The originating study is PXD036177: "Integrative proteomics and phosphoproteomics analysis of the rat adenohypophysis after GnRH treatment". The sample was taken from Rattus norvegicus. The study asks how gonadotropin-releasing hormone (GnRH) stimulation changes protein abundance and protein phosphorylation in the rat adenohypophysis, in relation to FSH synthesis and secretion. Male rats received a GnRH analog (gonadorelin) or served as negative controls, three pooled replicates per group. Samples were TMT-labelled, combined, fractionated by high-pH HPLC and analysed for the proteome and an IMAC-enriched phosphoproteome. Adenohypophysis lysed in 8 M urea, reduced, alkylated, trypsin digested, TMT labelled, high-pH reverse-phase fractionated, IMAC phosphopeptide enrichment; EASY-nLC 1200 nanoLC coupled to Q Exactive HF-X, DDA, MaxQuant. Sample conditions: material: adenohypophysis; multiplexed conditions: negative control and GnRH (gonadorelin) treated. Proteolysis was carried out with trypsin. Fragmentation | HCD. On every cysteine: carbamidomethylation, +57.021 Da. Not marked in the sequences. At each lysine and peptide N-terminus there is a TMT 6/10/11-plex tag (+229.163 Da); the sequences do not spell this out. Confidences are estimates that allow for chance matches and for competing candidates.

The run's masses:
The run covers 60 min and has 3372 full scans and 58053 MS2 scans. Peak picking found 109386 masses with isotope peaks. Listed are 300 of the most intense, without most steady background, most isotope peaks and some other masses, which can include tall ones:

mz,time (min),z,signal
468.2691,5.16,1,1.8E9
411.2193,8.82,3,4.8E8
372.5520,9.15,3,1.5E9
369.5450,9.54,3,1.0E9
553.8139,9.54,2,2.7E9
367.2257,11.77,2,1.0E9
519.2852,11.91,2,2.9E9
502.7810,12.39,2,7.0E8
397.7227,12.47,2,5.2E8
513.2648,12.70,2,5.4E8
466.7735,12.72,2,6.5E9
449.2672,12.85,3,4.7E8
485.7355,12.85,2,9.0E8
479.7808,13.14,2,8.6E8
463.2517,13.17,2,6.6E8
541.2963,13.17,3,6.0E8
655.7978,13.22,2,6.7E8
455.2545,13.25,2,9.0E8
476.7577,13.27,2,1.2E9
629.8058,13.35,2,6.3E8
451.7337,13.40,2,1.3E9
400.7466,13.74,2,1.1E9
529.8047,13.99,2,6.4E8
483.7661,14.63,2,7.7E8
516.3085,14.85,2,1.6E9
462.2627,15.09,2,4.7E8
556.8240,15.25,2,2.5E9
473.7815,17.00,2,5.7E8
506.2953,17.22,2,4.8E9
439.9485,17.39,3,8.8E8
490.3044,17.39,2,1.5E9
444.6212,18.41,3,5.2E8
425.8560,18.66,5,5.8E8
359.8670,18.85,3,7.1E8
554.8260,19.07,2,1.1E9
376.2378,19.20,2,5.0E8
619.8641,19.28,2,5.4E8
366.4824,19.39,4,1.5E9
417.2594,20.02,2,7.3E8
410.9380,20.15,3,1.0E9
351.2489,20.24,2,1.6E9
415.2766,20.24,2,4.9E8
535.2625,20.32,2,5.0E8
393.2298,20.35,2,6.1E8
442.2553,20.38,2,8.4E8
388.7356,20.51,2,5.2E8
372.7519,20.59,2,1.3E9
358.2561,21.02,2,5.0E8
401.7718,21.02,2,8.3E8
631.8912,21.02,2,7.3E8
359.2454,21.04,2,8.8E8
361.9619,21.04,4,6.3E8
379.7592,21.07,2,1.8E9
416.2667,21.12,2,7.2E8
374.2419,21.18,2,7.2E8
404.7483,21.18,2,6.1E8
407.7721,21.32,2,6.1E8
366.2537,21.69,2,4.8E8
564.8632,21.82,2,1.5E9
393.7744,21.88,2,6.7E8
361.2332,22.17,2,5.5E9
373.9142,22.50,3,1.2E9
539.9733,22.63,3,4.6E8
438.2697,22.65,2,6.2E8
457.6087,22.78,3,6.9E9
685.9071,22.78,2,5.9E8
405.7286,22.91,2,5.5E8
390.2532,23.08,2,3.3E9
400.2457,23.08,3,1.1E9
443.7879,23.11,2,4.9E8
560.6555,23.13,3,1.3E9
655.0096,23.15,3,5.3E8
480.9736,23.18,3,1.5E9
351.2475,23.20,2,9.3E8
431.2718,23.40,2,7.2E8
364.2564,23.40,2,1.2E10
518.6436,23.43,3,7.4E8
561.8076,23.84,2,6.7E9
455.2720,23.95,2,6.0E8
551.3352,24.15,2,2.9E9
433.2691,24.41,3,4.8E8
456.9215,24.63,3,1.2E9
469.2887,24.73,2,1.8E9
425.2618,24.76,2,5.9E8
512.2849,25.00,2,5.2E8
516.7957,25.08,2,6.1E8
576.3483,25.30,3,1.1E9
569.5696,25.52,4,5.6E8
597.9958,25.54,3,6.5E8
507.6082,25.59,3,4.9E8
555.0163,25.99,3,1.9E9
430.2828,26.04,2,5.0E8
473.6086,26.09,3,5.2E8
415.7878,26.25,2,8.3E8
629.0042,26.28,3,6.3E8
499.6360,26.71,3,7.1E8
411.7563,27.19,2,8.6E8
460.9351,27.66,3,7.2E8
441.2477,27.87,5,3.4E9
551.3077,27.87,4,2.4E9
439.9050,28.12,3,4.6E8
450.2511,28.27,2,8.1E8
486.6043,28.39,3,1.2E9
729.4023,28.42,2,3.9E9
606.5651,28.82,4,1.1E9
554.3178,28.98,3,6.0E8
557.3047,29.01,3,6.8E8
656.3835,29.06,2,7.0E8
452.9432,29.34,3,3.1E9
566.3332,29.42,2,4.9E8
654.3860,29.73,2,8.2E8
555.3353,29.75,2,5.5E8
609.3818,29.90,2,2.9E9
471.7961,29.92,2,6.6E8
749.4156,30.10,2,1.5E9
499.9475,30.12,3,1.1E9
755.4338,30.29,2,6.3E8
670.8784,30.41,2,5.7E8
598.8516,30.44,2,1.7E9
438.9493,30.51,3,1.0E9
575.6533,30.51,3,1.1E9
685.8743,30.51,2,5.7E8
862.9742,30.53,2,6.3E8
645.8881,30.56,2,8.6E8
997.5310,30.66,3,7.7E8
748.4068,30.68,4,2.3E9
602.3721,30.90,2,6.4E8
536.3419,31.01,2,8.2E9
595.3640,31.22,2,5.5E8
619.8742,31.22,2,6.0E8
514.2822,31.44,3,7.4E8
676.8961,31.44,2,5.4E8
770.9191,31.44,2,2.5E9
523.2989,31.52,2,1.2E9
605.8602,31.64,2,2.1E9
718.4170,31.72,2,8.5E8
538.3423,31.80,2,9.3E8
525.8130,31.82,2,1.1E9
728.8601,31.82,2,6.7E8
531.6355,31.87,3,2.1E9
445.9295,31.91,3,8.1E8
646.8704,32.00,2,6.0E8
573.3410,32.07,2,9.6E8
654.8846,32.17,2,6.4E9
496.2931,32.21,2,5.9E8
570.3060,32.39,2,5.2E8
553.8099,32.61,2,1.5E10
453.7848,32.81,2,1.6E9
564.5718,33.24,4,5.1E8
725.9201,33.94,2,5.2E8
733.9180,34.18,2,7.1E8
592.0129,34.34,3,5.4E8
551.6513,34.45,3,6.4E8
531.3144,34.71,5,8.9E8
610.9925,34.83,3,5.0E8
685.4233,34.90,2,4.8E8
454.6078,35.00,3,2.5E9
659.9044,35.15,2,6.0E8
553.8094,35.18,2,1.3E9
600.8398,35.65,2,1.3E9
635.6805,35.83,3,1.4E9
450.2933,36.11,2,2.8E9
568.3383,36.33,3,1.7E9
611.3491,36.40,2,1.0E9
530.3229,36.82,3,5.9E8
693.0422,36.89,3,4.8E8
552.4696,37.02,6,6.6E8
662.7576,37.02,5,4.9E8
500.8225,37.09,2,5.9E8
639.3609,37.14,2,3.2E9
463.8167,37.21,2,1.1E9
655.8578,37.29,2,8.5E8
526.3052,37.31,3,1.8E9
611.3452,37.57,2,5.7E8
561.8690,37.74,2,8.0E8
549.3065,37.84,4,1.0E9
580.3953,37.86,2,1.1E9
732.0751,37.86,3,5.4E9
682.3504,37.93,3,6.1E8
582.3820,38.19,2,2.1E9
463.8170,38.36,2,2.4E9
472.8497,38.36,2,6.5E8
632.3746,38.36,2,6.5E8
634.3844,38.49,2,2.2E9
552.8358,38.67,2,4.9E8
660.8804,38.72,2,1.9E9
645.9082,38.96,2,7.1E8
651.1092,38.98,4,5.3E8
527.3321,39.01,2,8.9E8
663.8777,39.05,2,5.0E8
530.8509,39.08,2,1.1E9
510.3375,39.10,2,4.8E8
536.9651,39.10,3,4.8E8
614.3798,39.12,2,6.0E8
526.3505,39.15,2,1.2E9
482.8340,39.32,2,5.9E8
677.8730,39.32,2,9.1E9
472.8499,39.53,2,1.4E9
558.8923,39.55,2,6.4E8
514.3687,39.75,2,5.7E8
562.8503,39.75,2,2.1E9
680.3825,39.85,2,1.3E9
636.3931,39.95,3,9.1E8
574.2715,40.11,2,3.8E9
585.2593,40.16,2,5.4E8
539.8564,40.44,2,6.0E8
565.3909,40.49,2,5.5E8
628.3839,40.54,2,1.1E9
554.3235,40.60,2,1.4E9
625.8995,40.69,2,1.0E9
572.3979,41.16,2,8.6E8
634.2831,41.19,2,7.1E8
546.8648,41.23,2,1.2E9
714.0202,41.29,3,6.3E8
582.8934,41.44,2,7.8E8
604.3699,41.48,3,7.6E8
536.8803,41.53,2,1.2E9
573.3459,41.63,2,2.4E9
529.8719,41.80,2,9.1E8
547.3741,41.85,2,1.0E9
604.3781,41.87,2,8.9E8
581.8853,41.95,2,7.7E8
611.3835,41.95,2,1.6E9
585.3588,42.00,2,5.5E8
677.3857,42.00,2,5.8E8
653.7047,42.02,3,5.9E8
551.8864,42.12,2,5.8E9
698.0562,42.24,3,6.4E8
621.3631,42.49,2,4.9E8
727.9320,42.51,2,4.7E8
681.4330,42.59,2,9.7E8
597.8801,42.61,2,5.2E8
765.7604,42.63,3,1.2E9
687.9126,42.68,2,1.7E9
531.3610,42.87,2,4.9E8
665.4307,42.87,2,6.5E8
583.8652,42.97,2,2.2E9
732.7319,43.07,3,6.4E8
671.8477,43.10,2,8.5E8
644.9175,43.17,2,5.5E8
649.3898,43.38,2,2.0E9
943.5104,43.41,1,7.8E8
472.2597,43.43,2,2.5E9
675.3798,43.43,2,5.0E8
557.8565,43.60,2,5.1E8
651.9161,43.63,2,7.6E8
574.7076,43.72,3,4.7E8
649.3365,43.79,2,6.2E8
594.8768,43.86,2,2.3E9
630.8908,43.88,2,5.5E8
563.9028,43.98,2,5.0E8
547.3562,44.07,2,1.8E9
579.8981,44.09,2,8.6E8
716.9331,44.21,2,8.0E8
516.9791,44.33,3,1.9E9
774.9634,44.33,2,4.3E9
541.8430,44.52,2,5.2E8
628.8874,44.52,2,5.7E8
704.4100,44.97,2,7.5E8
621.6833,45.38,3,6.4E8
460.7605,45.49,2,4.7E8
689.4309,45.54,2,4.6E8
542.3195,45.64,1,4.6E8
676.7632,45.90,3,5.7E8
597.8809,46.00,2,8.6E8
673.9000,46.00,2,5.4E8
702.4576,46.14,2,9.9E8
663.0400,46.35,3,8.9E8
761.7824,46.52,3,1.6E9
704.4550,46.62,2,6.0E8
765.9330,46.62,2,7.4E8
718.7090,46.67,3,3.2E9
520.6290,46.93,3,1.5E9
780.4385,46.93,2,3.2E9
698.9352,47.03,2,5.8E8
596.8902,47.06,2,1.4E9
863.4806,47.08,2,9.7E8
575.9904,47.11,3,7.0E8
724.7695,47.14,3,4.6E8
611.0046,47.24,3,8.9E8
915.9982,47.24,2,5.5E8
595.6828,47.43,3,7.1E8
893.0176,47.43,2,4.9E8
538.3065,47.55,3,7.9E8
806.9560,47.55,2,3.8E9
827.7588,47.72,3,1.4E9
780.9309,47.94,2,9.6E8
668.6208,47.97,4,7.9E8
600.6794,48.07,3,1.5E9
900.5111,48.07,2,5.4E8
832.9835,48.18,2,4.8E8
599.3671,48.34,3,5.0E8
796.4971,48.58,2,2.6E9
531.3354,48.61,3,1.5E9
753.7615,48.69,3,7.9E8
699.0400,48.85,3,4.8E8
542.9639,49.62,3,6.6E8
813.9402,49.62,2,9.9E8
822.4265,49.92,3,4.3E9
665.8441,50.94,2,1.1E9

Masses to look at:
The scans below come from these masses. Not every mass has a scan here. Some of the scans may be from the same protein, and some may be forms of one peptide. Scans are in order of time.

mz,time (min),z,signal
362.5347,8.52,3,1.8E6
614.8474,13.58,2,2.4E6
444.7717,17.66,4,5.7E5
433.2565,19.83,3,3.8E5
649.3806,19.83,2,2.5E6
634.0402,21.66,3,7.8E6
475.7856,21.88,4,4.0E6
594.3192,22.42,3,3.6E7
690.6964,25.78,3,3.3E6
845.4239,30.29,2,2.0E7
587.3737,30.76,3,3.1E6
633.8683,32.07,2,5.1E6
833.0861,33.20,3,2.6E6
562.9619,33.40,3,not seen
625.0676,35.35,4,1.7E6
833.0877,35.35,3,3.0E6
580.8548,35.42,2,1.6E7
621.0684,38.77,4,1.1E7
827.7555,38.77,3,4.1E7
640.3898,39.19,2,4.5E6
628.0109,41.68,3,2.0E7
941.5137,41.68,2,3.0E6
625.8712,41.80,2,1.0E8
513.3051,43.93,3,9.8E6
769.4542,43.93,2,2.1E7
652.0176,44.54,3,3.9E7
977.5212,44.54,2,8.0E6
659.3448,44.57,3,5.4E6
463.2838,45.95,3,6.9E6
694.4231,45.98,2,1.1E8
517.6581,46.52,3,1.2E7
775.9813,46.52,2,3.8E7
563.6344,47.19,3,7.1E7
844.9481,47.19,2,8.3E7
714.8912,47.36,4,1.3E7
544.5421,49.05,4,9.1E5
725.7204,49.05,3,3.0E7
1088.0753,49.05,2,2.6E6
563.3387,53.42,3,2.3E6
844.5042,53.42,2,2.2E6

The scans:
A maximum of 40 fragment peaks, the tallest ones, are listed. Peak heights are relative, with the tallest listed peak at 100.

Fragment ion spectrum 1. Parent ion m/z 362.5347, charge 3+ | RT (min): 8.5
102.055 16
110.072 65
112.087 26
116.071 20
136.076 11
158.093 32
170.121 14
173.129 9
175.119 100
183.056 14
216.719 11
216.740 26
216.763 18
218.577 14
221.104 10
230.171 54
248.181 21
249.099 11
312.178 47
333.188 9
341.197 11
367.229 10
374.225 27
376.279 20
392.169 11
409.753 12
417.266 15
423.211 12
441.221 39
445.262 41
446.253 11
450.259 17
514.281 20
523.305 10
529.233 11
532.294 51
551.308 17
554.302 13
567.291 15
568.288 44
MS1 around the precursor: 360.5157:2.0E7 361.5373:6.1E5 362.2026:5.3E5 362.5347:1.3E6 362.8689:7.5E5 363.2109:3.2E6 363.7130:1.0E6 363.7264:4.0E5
Matches:
* SGASLEHR (prob. 99%)
Peak assignments: y1 175.12, y2 312.18, y3 441.22, y4 554.30, b2 374.23, b3 445.26, b4 532.29, y1-NH3 158.09, y3-H2O 423.21, b4-H2O 514.28, a3 417.27, imm(E) 102.06, imm(H) 110.07, imm(R-NH3) 112.09, intact tag 230.17

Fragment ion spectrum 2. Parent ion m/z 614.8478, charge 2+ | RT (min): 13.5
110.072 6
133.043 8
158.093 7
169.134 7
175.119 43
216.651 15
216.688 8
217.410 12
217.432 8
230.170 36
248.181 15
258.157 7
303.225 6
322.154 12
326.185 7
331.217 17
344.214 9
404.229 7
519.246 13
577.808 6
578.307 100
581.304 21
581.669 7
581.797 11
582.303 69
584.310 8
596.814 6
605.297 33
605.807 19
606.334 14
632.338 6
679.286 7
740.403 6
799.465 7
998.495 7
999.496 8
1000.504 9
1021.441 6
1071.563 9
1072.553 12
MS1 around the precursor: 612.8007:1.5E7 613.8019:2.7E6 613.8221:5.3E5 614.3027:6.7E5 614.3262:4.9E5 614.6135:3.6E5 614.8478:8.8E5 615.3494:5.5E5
Matches:
* TASPVNSPAR (prob. 90%)
Peak assignments: y1 175.12, y7 740.40, b1 331.22, b6 799.47, y1-NH3 158.09, y3-NH3 326.19, a1 303.23, precursor-NH3^2 606.33, intact tag 230.17

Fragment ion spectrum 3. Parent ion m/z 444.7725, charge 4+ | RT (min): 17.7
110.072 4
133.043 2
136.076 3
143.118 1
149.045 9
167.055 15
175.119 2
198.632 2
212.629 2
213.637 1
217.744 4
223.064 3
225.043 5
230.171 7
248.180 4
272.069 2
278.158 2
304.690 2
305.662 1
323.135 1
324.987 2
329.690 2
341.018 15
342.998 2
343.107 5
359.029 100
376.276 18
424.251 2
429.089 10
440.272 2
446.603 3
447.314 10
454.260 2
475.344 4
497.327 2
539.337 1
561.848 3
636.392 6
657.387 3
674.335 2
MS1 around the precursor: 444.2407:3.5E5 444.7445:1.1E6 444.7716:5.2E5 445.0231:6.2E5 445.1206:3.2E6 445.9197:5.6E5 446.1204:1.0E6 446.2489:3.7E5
Matches:
* SHTVEKPYK (prob. 98%)
Peak assignments: y1 376.28, y2 539.34, y3 636.39, y4^2 497.33, y5^2 561.85, b2 454.26, b3^2 278.16, precursor-H2O^4 440.27, imm(H) 110.07, imm(Y) 136.08, intact tag 230.17

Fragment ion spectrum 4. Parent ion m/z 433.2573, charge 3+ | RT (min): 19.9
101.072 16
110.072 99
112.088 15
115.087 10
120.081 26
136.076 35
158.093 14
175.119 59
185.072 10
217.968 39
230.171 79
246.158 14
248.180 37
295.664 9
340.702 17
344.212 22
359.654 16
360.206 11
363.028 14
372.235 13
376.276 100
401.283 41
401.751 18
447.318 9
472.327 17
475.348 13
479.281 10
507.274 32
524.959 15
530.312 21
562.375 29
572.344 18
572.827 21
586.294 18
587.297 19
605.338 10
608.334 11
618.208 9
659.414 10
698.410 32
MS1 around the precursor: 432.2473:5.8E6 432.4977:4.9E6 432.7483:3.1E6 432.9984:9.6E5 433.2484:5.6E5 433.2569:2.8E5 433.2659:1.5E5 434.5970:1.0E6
Matches:
* GGYTQSVK (prob. 99%)
Peak assignments: y1 376.28, y2 475.35, y3 562.38, b2 344.21, b3 507.27, b4 608.33, a3 479.28, imm(Q) 101.07, imm(Y) 136.08, intact tag 230.17

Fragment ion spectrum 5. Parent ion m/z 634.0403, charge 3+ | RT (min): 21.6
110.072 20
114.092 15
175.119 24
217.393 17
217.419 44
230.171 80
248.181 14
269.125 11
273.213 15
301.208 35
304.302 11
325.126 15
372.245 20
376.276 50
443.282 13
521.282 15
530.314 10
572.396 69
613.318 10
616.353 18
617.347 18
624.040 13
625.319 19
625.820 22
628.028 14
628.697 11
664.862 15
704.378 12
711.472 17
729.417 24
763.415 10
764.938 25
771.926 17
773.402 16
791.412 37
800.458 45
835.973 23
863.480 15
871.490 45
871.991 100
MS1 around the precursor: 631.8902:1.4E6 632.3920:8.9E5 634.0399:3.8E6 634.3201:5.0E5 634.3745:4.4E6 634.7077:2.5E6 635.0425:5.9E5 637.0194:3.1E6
Matches:
* AAASSSSPGNIRPVK (prob. 99%)
Peak assignments: y1 376.28, y3 572.40, y12^2 729.42, y13^2 764.94, y14^2 800.46, b1 301.21, b2 372.25, b3 443.28, b4 530.31, b5 617.35, b6 704.38, b7 791.41, b12^2 664.86, y4-NH3 711.47, b7-H2O 773.40, a1 273.21, a7 763.42, int. PGN 269.13, intact tag 230.17

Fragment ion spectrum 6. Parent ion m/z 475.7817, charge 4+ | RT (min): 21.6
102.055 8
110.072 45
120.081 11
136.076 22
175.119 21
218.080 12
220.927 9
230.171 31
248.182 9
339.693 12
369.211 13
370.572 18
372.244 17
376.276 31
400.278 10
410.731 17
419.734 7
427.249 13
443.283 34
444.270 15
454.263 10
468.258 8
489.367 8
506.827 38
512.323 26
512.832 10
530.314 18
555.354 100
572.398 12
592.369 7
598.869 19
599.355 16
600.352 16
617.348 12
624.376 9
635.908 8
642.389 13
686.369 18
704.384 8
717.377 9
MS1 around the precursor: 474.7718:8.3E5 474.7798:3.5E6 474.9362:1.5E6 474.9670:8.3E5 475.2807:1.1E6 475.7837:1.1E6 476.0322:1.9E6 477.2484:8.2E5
Same neutral mass as scan 5, at another charge and at about the same time. The peaks in common include scan 5's b2, b3, b4, b5, b6, y1 and y3.
Matches:
* AAASSSSPGNIRPVK (prob. 99%)
Peak assignments: y1 376.28, y3 572.40, y7^2 506.83, y8^2 555.35, y8^3 370.57, y9^2 598.87, y10^2 642.39, b2 372.24, b3 443.28, b4 530.31, b5 617.35, b6 704.38, b6-H2O 686.37, intact tag 230.17

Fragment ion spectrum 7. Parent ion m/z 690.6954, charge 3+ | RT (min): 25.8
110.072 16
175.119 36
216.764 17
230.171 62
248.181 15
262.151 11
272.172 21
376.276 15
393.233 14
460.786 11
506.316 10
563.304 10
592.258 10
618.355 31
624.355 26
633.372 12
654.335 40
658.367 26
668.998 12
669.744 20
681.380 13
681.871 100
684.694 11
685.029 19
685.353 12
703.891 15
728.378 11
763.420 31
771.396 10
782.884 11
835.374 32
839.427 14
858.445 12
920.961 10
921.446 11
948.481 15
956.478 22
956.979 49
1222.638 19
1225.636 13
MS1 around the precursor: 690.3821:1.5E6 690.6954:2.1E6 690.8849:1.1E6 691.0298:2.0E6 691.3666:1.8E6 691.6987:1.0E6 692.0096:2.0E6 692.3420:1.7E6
Matches:
* YLAADKDGNVTCER (prob. 90%)
Peak assignments: y1 175.12, y7 835.37, y9^2 654.34, y12^2 782.88, y13^2 839.43, b1 393.23, b2 506.32, b5 763.42, b7^2 618.36, b9^2 703.89, b13^2 948.48, precursor-H2O^3 684.69, intact tag 230.17, precursor-H2O^3 M+1 685.03

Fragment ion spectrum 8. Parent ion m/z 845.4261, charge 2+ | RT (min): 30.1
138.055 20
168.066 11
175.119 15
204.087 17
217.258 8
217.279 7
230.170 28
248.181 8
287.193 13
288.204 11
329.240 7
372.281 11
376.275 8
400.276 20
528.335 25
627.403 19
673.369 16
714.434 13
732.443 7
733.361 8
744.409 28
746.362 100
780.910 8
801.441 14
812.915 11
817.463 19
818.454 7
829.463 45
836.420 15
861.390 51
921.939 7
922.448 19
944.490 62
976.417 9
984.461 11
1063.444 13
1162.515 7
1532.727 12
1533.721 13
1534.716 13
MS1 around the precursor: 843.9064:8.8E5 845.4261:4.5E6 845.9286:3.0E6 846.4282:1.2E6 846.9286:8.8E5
Matches:
* GIQVSN(+0.98)DGPCLGSR (prob. 99%)
Peak assignments: y1 175.12, y7 746.36, y8 861.39, y9 976.42, y10 1063.44, y11 1162.52, b1 287.19, b2 400.28, b3 528.34, b4 627.40, b5 714.43, b6 829.46, b7 944.49, a2 372.28, precursor-H2O^2 836.42, intact tag 230.17

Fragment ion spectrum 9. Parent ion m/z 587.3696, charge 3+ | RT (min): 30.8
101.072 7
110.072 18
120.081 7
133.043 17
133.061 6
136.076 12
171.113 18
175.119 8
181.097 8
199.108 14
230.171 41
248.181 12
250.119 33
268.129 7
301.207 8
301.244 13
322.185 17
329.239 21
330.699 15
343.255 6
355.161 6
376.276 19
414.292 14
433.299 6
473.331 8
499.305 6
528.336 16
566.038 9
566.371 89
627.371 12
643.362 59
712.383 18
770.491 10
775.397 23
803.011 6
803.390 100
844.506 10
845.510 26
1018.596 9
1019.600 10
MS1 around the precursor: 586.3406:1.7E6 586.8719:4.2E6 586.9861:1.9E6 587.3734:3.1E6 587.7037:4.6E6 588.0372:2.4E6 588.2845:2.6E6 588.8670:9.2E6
Matches: not identified

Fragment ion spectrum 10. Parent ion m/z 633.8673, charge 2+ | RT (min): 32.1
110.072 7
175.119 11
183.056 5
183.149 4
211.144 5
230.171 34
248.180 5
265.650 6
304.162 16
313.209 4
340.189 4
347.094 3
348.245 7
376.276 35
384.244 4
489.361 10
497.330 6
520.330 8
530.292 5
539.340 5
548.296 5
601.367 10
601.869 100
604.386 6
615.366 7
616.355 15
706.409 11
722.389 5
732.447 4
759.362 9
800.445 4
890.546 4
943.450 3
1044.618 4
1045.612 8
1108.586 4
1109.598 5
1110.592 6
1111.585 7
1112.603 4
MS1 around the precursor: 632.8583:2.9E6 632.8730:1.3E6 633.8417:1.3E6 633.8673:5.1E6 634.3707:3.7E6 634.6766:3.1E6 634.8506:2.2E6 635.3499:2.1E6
Matches:
* M(+15.99)AIWGSK (prob. 90%)
Peak assignments: y1 376.28, y3 520.33, y4 706.41, y6 890.55, b2-CH4SO 384.24, b3-CH4SO 497.33, precursor-CH4SO^2 601.87, intact tag 230.17

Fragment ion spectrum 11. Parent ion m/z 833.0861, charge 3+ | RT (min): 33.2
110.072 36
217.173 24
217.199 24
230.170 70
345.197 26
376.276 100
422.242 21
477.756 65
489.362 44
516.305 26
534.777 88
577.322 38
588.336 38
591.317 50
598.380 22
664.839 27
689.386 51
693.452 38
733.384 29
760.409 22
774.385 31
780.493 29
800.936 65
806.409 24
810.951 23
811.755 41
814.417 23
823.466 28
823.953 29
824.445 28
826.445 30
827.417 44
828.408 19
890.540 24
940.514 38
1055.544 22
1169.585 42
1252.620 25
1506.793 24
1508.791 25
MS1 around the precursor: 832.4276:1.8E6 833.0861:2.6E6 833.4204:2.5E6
Matches:
* GAMVTHQNIM(+15.99)NDCSGFIK (prob. 99%)
Peak assignments: y1 376.28, y2 489.36, y4 693.45, y6 940.51, y7 1055.54, y8 1169.59, b4 588.34, b5 689.39, b6 826.45, b7^2 477.76, b8^2 534.78, b9^2 591.32, b10^2 664.84, y9-CH4SO 1252.62, precursor-CH4SO^3 811.76, precursor-NH3^3 827.42, imm(H) 110.07, intact tag 230.17

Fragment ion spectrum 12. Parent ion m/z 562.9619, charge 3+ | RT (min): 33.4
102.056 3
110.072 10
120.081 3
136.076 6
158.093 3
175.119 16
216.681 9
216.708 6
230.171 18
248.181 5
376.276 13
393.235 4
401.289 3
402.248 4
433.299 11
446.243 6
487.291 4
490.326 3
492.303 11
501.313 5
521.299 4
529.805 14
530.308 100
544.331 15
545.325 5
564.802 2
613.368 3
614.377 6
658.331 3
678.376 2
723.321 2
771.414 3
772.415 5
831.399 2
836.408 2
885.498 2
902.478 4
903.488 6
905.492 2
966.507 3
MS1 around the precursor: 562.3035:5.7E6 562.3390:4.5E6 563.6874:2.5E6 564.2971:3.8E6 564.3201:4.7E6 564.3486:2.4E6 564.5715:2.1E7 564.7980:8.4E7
Matches:
* QYYDGSEIVVAGR selected as M+1 (prob. 60%)
Peak assignments: y1 175.12, y4 402.25, y5 501.31, b2 521.30, y1-NH3 158.09, imm(E) 102.06, imm(Y) 136.08, intact tag 230.17

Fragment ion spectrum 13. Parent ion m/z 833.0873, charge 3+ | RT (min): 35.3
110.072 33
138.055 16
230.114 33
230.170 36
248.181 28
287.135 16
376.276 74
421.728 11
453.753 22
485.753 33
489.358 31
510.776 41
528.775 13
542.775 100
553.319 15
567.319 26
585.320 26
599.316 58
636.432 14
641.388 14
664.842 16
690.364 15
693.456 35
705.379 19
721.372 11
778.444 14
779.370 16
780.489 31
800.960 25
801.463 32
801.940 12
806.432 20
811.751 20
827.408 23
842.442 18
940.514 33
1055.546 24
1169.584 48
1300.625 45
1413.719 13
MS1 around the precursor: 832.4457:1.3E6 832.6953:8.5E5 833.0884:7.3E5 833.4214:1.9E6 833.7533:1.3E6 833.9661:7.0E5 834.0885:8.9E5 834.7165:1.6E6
Same precursor as scan 11, but 2 min later. A modification may sit on another residue here, which would move the fragments between the two sites. Recurring here: scan 11's b10^2, y1, y2, y4, y6, y7 and y8.
Matches:
* GAM(+15.99)VTHQNIMNDCSGFIK (prob. 99%)
Peak assignments: y1 376.28, y2 489.36, y3 636.43, y4 693.46, y5 780.49, y6 940.51, y7 1055.55, y8 1169.58, y9 1300.63, y10 1413.72, b5 705.38, b6 842.44, b6^2 421.73, b7^2 485.75, b8^2 542.78, b9^2 599.32, b10^2 664.84, b12^2 779.37, b6-CH4SO 778.44, precursor-CH4SO^3 811.75, precursor-NH3^3 827.41, imm(H) 110.07, intact tag 230.17

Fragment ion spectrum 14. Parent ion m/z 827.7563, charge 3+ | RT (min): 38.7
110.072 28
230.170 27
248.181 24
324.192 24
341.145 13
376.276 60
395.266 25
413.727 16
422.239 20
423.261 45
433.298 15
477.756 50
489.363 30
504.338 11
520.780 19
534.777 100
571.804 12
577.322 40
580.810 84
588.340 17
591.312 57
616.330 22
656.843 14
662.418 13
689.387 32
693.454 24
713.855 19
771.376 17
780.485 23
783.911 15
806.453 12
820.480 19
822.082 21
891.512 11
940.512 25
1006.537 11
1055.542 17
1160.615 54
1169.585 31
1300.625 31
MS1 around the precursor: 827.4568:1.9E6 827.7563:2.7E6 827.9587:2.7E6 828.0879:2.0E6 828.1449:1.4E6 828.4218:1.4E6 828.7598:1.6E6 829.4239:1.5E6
Relative to scan 11, the neutral mass is about 15.99 Da lighter. The peaks in common include scan 11's b7^2, b8^2, y1, y2, y4, y6, y7 and y8. Moved by the same mass, divided by the ion's charge: that scan's b10^2 to 656.84.
Matches:
* GAMVTHQNIMNDCSGFIK (prob. 99%)
Peak assignments: y1 376.28, y2 489.36, y4 693.45, y5 780.49, y6 940.51, y7 1055.54, y8 1169.59, y9 1300.63, b4 588.34, b5 689.39, b6^2 413.73, b7^2 477.76, b8^2 534.78, b10^2 656.84, b11^2 713.86, b12^2 771.38, precursor-NH3^3 822.08, imm(H) 110.07, intact tag 230.17

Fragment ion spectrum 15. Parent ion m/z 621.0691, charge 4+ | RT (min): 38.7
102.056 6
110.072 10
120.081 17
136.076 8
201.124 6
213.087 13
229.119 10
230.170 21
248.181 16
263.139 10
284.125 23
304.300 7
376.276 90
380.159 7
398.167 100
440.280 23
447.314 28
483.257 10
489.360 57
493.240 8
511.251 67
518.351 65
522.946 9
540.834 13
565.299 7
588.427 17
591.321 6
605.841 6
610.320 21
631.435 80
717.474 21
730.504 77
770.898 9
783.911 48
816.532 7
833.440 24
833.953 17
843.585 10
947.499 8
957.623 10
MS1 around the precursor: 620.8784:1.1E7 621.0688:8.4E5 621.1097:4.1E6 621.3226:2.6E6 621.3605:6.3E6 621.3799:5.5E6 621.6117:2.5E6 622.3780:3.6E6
Compared with scan 11, this peptide measures about 15.99 Da lighter. Recurring here: that scan's b9^2, y1 and y2.
Matches:
* GAMVTHQNIMNDCSGFIK (prob. 60%)
Peak assignments: y1 376.28, y2 489.36, b9^2 591.32, imm(H) 110.07, imm(F) 120.08, intact tag 230.17

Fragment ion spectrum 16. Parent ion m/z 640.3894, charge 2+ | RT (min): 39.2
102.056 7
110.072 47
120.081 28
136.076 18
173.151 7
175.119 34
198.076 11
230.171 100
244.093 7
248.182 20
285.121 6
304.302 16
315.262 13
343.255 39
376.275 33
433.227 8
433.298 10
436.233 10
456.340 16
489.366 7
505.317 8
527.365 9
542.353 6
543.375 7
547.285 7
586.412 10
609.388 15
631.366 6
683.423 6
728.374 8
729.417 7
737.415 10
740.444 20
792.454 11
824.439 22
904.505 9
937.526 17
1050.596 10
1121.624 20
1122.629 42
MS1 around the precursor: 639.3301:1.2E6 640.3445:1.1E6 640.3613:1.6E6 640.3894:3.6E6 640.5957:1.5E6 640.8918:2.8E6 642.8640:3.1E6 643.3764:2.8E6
Matches:
* LLSTMEK (prob. 98%)
Peak assignments: y1 376.28, y2 505.32, y4 737.42, y5 824.44, y6 937.53, b1 343.26, b2 456.34, b3 543.38, b6 904.51, a1 315.26, imm(E) 102.06, intact tag 230.17

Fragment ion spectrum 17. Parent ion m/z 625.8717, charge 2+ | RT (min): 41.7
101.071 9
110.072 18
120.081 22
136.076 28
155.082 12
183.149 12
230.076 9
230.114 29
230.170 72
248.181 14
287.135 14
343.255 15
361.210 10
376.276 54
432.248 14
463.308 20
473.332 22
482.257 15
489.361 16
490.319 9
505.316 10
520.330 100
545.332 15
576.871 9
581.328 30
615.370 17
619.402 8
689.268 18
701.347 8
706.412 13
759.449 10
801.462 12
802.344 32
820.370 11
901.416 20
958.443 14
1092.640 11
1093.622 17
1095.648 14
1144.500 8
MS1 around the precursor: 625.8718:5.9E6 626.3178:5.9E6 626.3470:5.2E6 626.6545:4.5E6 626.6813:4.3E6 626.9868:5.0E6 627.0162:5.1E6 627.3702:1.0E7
Compared with scan 10, this peptide measures about 15.99 Da lighter. Shared peaks include that scan's y1, y3 and y4.
Matches:
* MAIWGSK (prob. 99%)
Peak assignments: y1 376.28, y2 463.31, y3 520.33, y4 706.41, b1 361.21, b2 432.25, b3 545.33, intact tag 230.17

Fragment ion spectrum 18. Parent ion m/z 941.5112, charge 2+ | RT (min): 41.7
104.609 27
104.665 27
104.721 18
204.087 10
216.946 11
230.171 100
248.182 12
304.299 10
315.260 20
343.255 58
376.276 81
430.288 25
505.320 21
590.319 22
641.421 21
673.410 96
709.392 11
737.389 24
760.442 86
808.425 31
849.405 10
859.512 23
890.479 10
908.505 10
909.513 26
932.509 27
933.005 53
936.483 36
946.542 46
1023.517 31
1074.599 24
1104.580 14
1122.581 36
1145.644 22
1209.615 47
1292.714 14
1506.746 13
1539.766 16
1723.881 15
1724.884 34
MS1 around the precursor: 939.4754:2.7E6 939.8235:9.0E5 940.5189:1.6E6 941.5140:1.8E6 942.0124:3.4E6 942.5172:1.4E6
Matches:
* LSCFAQSVSPAEK (prob. 99%)
Peak assignments: y1 376.28, y2 505.32, y4 673.41, y5 760.44, y6 859.51, y7 946.54, y8 1074.60, y9 1145.64, y10 1292.71, y12 1539.77, b1 343.26, b2 430.29, b3 590.32, b4 737.39, b5 808.43, b6 936.48, b7 1023.52, b8 1122.58, b9 1209.62, b12 1506.75, b8-H2O 1104.58, a1 315.26, a4 709.39, precursor-H2O^2 932.51, precursor-NH3^2 933.01, intact tag 230.17

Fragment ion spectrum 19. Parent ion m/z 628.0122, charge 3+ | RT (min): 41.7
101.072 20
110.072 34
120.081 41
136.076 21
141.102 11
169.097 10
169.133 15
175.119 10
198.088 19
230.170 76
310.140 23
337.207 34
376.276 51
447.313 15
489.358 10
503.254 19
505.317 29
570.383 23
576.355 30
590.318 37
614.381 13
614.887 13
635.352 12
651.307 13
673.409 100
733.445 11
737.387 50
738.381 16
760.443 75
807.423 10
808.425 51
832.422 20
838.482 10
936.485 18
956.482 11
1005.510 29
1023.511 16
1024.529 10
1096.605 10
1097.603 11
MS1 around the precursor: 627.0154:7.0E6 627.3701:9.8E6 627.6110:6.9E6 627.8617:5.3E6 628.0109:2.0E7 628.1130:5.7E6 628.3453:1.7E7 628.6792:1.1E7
The same neutral mass as scan 18, in a different charge state and at about the same time. Recurring here: scan 18's b4, b5, b6, b7, y1, y2, y4 and y5.
Matches:
* LSCFAQSVSPAEK (prob. 99%)
Peak assignments: y1 376.28, y2 505.32, y3 576.36, y4 673.41, y4^2 337.21, y5 760.44, b3 590.32, b4 737.39, b5 808.43, b6 936.49, b7 1023.51, b7-H2O 1005.51, int. PA-CO 141.10, int. PA 169.10, imm(Q) 101.07, imm(F) 120.08, intact tag 230.17

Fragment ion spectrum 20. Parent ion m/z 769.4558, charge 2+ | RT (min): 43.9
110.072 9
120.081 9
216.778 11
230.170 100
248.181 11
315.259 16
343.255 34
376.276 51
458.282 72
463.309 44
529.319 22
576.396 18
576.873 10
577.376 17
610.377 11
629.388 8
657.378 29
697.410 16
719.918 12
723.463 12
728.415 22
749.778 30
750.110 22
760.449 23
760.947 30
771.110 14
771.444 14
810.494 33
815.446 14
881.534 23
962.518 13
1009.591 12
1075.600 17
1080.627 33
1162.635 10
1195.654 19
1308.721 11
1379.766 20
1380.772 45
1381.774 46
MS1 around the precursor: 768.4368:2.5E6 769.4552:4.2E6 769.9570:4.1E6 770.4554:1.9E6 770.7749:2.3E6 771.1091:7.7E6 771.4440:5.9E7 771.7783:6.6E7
Matches:
* LDAQASFLSK (prob. 99%)
Peak assignments: y1 376.28, y2 463.31, y3 576.40, y4 723.46, y5 810.49, y6 881.53, y7 1009.59, y8 1080.63, y9 1195.65, b1 343.26, b2 458.28, b3 529.32, b4 657.38, b5 728.42, b6 815.45, b7 962.52, b8 1075.60, b9 1162.64, a1 315.26, a4 629.39, precursor-H2O^2 760.45, precursor-NH3^2 760.95, imm(F) 120.08, intact tag 230.17

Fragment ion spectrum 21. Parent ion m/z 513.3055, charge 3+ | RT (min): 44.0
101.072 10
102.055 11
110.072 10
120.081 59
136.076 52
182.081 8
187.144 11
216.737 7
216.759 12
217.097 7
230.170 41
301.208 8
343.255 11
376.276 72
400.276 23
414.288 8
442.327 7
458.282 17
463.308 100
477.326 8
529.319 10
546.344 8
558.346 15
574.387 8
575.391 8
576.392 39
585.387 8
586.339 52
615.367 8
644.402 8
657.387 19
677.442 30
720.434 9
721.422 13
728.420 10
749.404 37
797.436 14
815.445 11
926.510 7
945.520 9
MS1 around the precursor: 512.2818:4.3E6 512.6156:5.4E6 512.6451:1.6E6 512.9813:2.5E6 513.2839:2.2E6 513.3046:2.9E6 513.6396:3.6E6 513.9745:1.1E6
Same neutral mass as scan 20, in a different charge state and at about the same time. Shared peaks include scan 20's b1, b2, b3, b5, b6, y1, y2 and y3.
Matches:
* LDAQASFLSK (prob. 99%)
Peak assignments: y1 376.28, y2 463.31, y3 576.39, b1 343.26, b2 458.28, b3 529.32, b5 728.42, b6 815.45, b6-H2O 797.44, imm(Q) 101.07, imm(F) 120.08, intact tag 230.17

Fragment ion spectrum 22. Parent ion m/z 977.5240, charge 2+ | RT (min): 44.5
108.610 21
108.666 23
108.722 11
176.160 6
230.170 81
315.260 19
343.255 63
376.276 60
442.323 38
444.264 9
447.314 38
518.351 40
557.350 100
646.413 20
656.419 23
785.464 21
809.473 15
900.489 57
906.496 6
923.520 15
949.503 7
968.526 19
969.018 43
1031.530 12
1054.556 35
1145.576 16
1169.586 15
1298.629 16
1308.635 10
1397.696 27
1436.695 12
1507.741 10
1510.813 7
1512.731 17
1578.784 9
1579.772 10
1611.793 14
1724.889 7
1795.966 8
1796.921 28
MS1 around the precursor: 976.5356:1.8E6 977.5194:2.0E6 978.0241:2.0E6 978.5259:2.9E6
Matches:
* LVDVEDMNYQAAK (prob. 99%)
Peak assignments: y1 376.28, y2 447.31, y3 518.35, y4 646.41, y5 809.47, y6 923.52, y7 1054.56, y8 1169.59, y9 1298.63, y10 1397.70, y11 1512.73, y12 1611.79, b1 343.26, b2 442.32, b3 557.35, b4 656.42, b5 785.46, b6 900.49, b7 1031.53, b8 1145.58, b9 1308.64, b10 1436.70, b11 1507.74, b12 1578.78, y6-NH3 906.50, a1 315.26, precursor-H2O^2 968.53, precursor-NH3^2 969.02, intact tag 230.17

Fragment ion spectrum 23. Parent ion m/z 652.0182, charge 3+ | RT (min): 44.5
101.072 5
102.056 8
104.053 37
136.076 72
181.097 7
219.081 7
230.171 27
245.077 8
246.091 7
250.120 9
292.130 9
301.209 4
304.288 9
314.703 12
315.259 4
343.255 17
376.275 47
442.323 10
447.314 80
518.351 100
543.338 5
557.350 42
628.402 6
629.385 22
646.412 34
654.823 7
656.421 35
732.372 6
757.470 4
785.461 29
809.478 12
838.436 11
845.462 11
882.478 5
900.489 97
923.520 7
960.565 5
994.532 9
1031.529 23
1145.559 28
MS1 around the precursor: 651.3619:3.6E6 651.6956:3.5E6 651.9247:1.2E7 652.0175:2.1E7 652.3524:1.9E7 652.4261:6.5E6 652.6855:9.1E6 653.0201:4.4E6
Same neutral mass as scan 22, at another charge and at about the same time. The peaks in common include that scan's b7, b8, y1, y2, y3, y4, y5 and y6.
Matches:
* LVDVEDMNYQAAK (prob. 99%)
Peak assignments: y1 376.28, y2 447.31, y3 518.35, y4 646.41, y5 809.48, y6 923.52, b1 343.26, b2 442.32, b3 557.35, b4 656.42, b5 785.46, b6 900.49, b7 1031.53, b8 1145.56, y4-H2O 628.40, y4-NH3 629.39, b6-H2O 882.48, a1 315.26, a5 757.47, int. ED 245.08, int. MN 246.09, int. YQ 292.13, imm(Q) 101.07, imm(E) 102.06, imm(M) 104.05, imm(Y) 136.08, intact tag 230.17

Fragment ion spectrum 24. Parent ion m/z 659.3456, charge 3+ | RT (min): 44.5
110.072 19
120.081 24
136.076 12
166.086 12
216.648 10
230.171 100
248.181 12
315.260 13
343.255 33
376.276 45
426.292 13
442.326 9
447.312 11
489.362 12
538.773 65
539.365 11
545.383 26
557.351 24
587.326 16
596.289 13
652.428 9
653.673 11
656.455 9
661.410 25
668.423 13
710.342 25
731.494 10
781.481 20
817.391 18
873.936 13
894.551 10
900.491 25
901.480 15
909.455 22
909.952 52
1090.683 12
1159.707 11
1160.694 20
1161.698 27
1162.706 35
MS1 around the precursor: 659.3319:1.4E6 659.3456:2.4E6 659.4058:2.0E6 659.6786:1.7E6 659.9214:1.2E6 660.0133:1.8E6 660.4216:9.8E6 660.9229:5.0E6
Matches: not identified

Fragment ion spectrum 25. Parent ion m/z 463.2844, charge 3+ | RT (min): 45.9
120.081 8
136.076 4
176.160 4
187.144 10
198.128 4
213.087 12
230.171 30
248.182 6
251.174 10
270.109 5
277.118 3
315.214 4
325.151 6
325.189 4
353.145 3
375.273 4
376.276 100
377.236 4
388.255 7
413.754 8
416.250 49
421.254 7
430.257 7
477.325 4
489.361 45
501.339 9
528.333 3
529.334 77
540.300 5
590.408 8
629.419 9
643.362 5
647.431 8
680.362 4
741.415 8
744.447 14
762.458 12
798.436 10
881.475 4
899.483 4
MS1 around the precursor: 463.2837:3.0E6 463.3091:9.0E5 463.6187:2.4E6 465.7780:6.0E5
Matches:
* WLPN(+0.98)GTLK (prob. 99%)
Peak assignments: y1 376.28, y2 489.36, y3 590.41, y4 647.43, y5 762.46, y6^2 430.26, b1 416.25, b2 529.33, b4 741.42, b5 798.44, b6 899.48, y4-H2O 629.42, y4-H2O^2 315.21, y5-H2O 744.45, y6-H2O^2 421.25, b6-H2O 881.48, a1 388.26, a2 501.34, int. PN(+0.98) 213.09, int. PN(+0.98)G 270.11, intact tag 230.17

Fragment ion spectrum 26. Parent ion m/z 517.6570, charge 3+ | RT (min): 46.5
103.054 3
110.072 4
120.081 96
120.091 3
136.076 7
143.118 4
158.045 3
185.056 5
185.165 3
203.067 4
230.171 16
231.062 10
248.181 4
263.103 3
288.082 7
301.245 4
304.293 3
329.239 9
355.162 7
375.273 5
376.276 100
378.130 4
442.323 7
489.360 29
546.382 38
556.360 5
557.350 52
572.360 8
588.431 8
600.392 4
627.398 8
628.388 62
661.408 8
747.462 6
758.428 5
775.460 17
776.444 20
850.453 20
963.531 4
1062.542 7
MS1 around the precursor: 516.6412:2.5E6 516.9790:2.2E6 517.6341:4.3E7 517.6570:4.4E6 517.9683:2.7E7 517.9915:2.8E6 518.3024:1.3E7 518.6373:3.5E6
Matches:
* LTQYDIVIK (prob. 98%)
Peak assignments: y1 376.28, y2 489.36, y3 588.43, b3 572.36, b5 850.45, b6 963.53, imm(Y) 136.08, intact tag 230.17

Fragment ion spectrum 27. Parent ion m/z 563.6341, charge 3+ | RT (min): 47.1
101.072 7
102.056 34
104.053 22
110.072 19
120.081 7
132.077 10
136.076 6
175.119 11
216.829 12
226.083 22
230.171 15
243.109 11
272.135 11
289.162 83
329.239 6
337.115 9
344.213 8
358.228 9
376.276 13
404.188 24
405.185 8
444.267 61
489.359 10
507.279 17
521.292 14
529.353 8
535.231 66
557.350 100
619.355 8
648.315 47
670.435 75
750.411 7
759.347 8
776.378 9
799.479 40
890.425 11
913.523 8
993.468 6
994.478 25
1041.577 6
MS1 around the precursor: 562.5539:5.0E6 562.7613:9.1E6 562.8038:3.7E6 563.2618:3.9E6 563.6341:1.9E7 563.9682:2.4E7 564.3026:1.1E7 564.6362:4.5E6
Matches:
* VDILENQLMDNR (prob. 99%)
Peak assignments: y1 175.12, y2 289.16, y3 404.19, y4 535.23, y5 648.32, y6 776.38, y7 890.43, b1 329.24, b2 444.27, b3 557.35, b4 670.44, b5 799.48, b6 913.52, b7 1041.58, y2-NH3 272.14, y6-NH3 759.35, a3 529.35, int. NQ 243.11, imm(Q) 101.07, imm(E) 102.06, imm(M) 104.05, intact tag 230.17

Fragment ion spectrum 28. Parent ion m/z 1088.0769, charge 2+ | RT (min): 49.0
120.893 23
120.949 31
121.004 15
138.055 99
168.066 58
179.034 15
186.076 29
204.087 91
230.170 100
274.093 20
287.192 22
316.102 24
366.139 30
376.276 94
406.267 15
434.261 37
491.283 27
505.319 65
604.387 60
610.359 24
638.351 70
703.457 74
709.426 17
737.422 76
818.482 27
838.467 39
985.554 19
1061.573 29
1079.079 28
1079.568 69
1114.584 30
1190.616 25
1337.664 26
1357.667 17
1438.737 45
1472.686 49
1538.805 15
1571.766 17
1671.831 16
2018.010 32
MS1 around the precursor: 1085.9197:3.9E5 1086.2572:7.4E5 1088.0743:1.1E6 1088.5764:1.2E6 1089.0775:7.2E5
Matches:
* GFGFVTFENEDVVEK (prob. 99%)
Peak assignments: y1 376.28, y2 505.32, y3 604.39, y4 703.46, y5 818.48, y7 1061.57, y8 1190.62, y10 1438.74, b1 287.19, b2 434.26, b3 491.28, b4 638.35, b5 737.42, b6 838.47, b8 1114.58, b10 1357.67, b11 1472.69, b12 1571.77, a2 406.27, a4 610.36, a5 709.43, precursor-H2O^2 1079.08, precursor-NH3^2 1079.57, intact tag 230.17

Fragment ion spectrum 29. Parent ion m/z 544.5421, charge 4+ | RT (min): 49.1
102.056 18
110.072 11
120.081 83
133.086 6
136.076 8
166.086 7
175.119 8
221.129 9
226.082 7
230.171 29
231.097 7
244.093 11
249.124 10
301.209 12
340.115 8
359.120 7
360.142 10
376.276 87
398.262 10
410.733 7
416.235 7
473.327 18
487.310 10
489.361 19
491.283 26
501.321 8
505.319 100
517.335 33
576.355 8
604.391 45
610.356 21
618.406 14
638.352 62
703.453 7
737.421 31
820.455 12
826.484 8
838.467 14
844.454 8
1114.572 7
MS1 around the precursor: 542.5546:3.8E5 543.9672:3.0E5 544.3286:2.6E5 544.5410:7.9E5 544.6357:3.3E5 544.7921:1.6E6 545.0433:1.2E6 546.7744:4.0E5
The same neutral mass as scan 28, in a different charge state and at about the same time. Shared peaks include scan 28's b4, b5, b6, b8, y1, y2, y3 and y4.
Matches:
* GFGFVTFENEDVVEK (prob. 99%)
Peak assignments: y1 376.28, y2 505.32, y3 604.39, y4 703.45, b3 491.28, b4 638.35, b5 737.42, b6 838.47, b8 1114.57, y2-H2O 487.31, b6-H2O 820.46, a4 610.36, int. TF-CO 221.13, int. EN-H2O 226.08, int. EN 244.09, int. TF 249.12, int. NED 359.12, imm(E) 102.06, imm(F) 120.08, intact tag 230.17

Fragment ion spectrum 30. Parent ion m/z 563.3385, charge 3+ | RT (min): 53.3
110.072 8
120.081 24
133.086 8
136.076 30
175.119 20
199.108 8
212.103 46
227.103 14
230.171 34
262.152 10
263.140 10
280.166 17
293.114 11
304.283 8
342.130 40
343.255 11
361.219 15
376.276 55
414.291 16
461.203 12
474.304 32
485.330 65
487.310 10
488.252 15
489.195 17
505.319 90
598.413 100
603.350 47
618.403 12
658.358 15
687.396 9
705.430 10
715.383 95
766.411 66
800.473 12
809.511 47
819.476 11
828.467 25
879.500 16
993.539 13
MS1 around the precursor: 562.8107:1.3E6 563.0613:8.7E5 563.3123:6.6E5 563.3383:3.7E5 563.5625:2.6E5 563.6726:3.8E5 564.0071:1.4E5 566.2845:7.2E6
Matches:
* LAALPNIYELVSR (prob. 99%)
Peak assignments: y1 175.12, y2 262.15, y3 361.22, y4 474.30, y5 603.35, y6 766.41, y7 879.50, y8 993.54, b1 343.26, b2 414.29, b3 485.33, b4 598.41, b6 809.51, int. PN 212.10, int. YE 293.11, int. PNIY 488.25, imm(Y) 136.08, intact tag 230.17
Probably mixed in: EELGGLPEDFLNSLEK, 4+, precursor 562.81. Ions: y1 376.28, y2 505.32, y3 618.40, b4 658.36, b5 715.38, y5 819.48, b6 828.47

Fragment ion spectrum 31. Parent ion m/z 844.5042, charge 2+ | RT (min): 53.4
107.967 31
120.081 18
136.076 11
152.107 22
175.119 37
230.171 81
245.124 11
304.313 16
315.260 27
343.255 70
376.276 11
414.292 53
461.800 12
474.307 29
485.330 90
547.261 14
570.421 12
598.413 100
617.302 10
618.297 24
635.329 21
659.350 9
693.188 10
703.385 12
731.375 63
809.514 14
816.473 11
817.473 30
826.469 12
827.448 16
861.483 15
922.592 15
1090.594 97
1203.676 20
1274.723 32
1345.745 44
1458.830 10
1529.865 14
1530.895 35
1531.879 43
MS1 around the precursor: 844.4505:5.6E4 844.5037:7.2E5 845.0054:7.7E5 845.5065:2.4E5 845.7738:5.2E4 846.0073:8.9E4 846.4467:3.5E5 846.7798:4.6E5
The same neutral mass as scan 30, at another charge and at about the same time. The peaks in common include scan 30's b1, b2, b3, b4, b6, y1 and y4.
Matches:
* LAALPNIYELVSR (prob. 99%)
Peak assignments: y1 175.12, y4 474.31, y9 1090.59, y10 1203.68, y11 1274.72, y12 1345.75, b1 343.26, b2 414.29, b3 485.33, b4 598.41, b6 809.51, b7 922.59, y2-NH3 245.12, y7-H2O 861.48, a1 315.26, a4 570.42, imm(Y) 136.08, intact tag 230.17

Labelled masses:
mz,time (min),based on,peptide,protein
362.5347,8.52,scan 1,SGASLEHR,Kidins220
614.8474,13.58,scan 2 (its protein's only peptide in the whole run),TASPVNSPAR,Fsd1 (rests on one peptide)
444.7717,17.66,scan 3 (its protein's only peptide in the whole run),SHTVEKPYK,Zfp619l1 (rests on one peptide)
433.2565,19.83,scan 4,GGYTQSVK,Kidins220
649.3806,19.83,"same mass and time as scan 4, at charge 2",GGYTQSVK,Kidins220
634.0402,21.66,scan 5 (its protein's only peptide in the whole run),AAASSSSPGNIRPVK,Map7 (rests on one peptide)
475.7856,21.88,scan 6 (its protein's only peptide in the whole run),AAASSSSPGNIRPVK,Map7 (rests on one peptide)
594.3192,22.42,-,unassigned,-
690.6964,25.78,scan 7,YLAADKDGNVTCER,Fscn1
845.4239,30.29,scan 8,GIQVSN(+0.98)DGPCLGSR,Acsl1
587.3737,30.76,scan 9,unassigned,-
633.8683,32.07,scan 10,M(+15.99)AIWGSK,Gstm7
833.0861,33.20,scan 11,GAMVTHQNIM(+15.99)NDCSGFIK,Acsl1
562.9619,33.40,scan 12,QYYDGSEIVVAGR selected as M+1 (uncertain),"Itih1, if the peptide is right"
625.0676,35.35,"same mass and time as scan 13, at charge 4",GAM(+15.99)VTHQNIMNDCSGFIK,Acsl1
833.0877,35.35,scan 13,GAM(+15.99)VTHQNIMNDCSGFIK,Acsl1
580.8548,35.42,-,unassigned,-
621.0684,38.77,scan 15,GAMVTHQNIMNDCSGFIK (uncertain),"Acsl1, if the peptide is right"
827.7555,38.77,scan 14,GAMVTHQNIMNDCSGFIK,Acsl1
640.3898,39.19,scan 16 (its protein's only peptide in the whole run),LLSTMEK,Rnf123 (rests on one peptide)
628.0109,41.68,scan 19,LSCFAQSVSPAEK,Fscn1
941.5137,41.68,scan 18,LSCFAQSVSPAEK,Fscn1
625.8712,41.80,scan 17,MAIWGSK,Gstm7
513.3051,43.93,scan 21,LDAQASFLSK,Itih1
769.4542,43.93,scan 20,LDAQASFLSK,Itih1
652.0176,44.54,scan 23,LVDVEDMNYQAAK,Acsl1
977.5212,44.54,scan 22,LVDVEDMNYQAAK,Acsl1
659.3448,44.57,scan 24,unassigned,-
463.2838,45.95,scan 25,WLPN(+0.98)GTLK,Acsl1 (or a close relative)
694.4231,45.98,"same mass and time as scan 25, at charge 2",WLPN(+0.98)GTLK,Acsl1 (or a close relative)
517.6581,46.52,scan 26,LTQYDIVIK,Itih1
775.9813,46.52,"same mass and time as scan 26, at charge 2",LTQYDIVIK,Itih1
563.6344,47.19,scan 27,VDILENQLMDNR,Gstm7
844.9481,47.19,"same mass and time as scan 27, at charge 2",VDILENQLMDNR,Gstm7
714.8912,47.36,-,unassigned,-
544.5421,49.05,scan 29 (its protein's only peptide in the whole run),GFGFVTFENEDVVEK,Msi2 (rests on one peptide)
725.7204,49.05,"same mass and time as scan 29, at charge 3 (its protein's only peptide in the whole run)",GFGFVTFENEDVVEK,Msi2 (rests on one peptide)
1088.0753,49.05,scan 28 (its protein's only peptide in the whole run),GFGFVTFENEDVVEK,Msi2 (rests on one peptide)
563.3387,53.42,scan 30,LAALPNIYELVSR,Mcm5
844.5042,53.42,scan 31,LAALPNIYELVSR,Mcm5

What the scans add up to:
- Scans 1 and 4: 2 peptides of Kinase D-interacting substrate of 220 kDa (Kidins220, Q9EQG6). These scans cover residues 93-100 and 213-220 of its 1762 residues.
- Scans 7, 18 and 19: 2 peptides of Fascin (Fscn1, P85845). These scans cover residues 69-82 and 119-131 of its 493 residues.
- Scans 8, 11, 13, 14, 22, 23 and 25: 4 peptides of Long-chain-fatty-acid--CoA ligase 1 (Acsl1, P18163). These scans cover residues 100-113, 286-303, 492-504 and 545-552 of its 699 residues. 1 of the peptides could also come from a close relative. Scan 15 may belong here too.
- Scans 10, 17 and 27: 2 peptides of Glutathione S-transferase Mu 7 (Gstm7, P08009). These scans cover residues 97-108 and 212-218 of its 218 residues.
- Scans 20, 21 and 26: 2 peptides of Inter-alpha-trypsin inhibitor heavy chain H1 (Itih1, B2RYM3). These scans cover residues 166-174 and 199-208 of its 904 residues. Scan 12 may belong here too.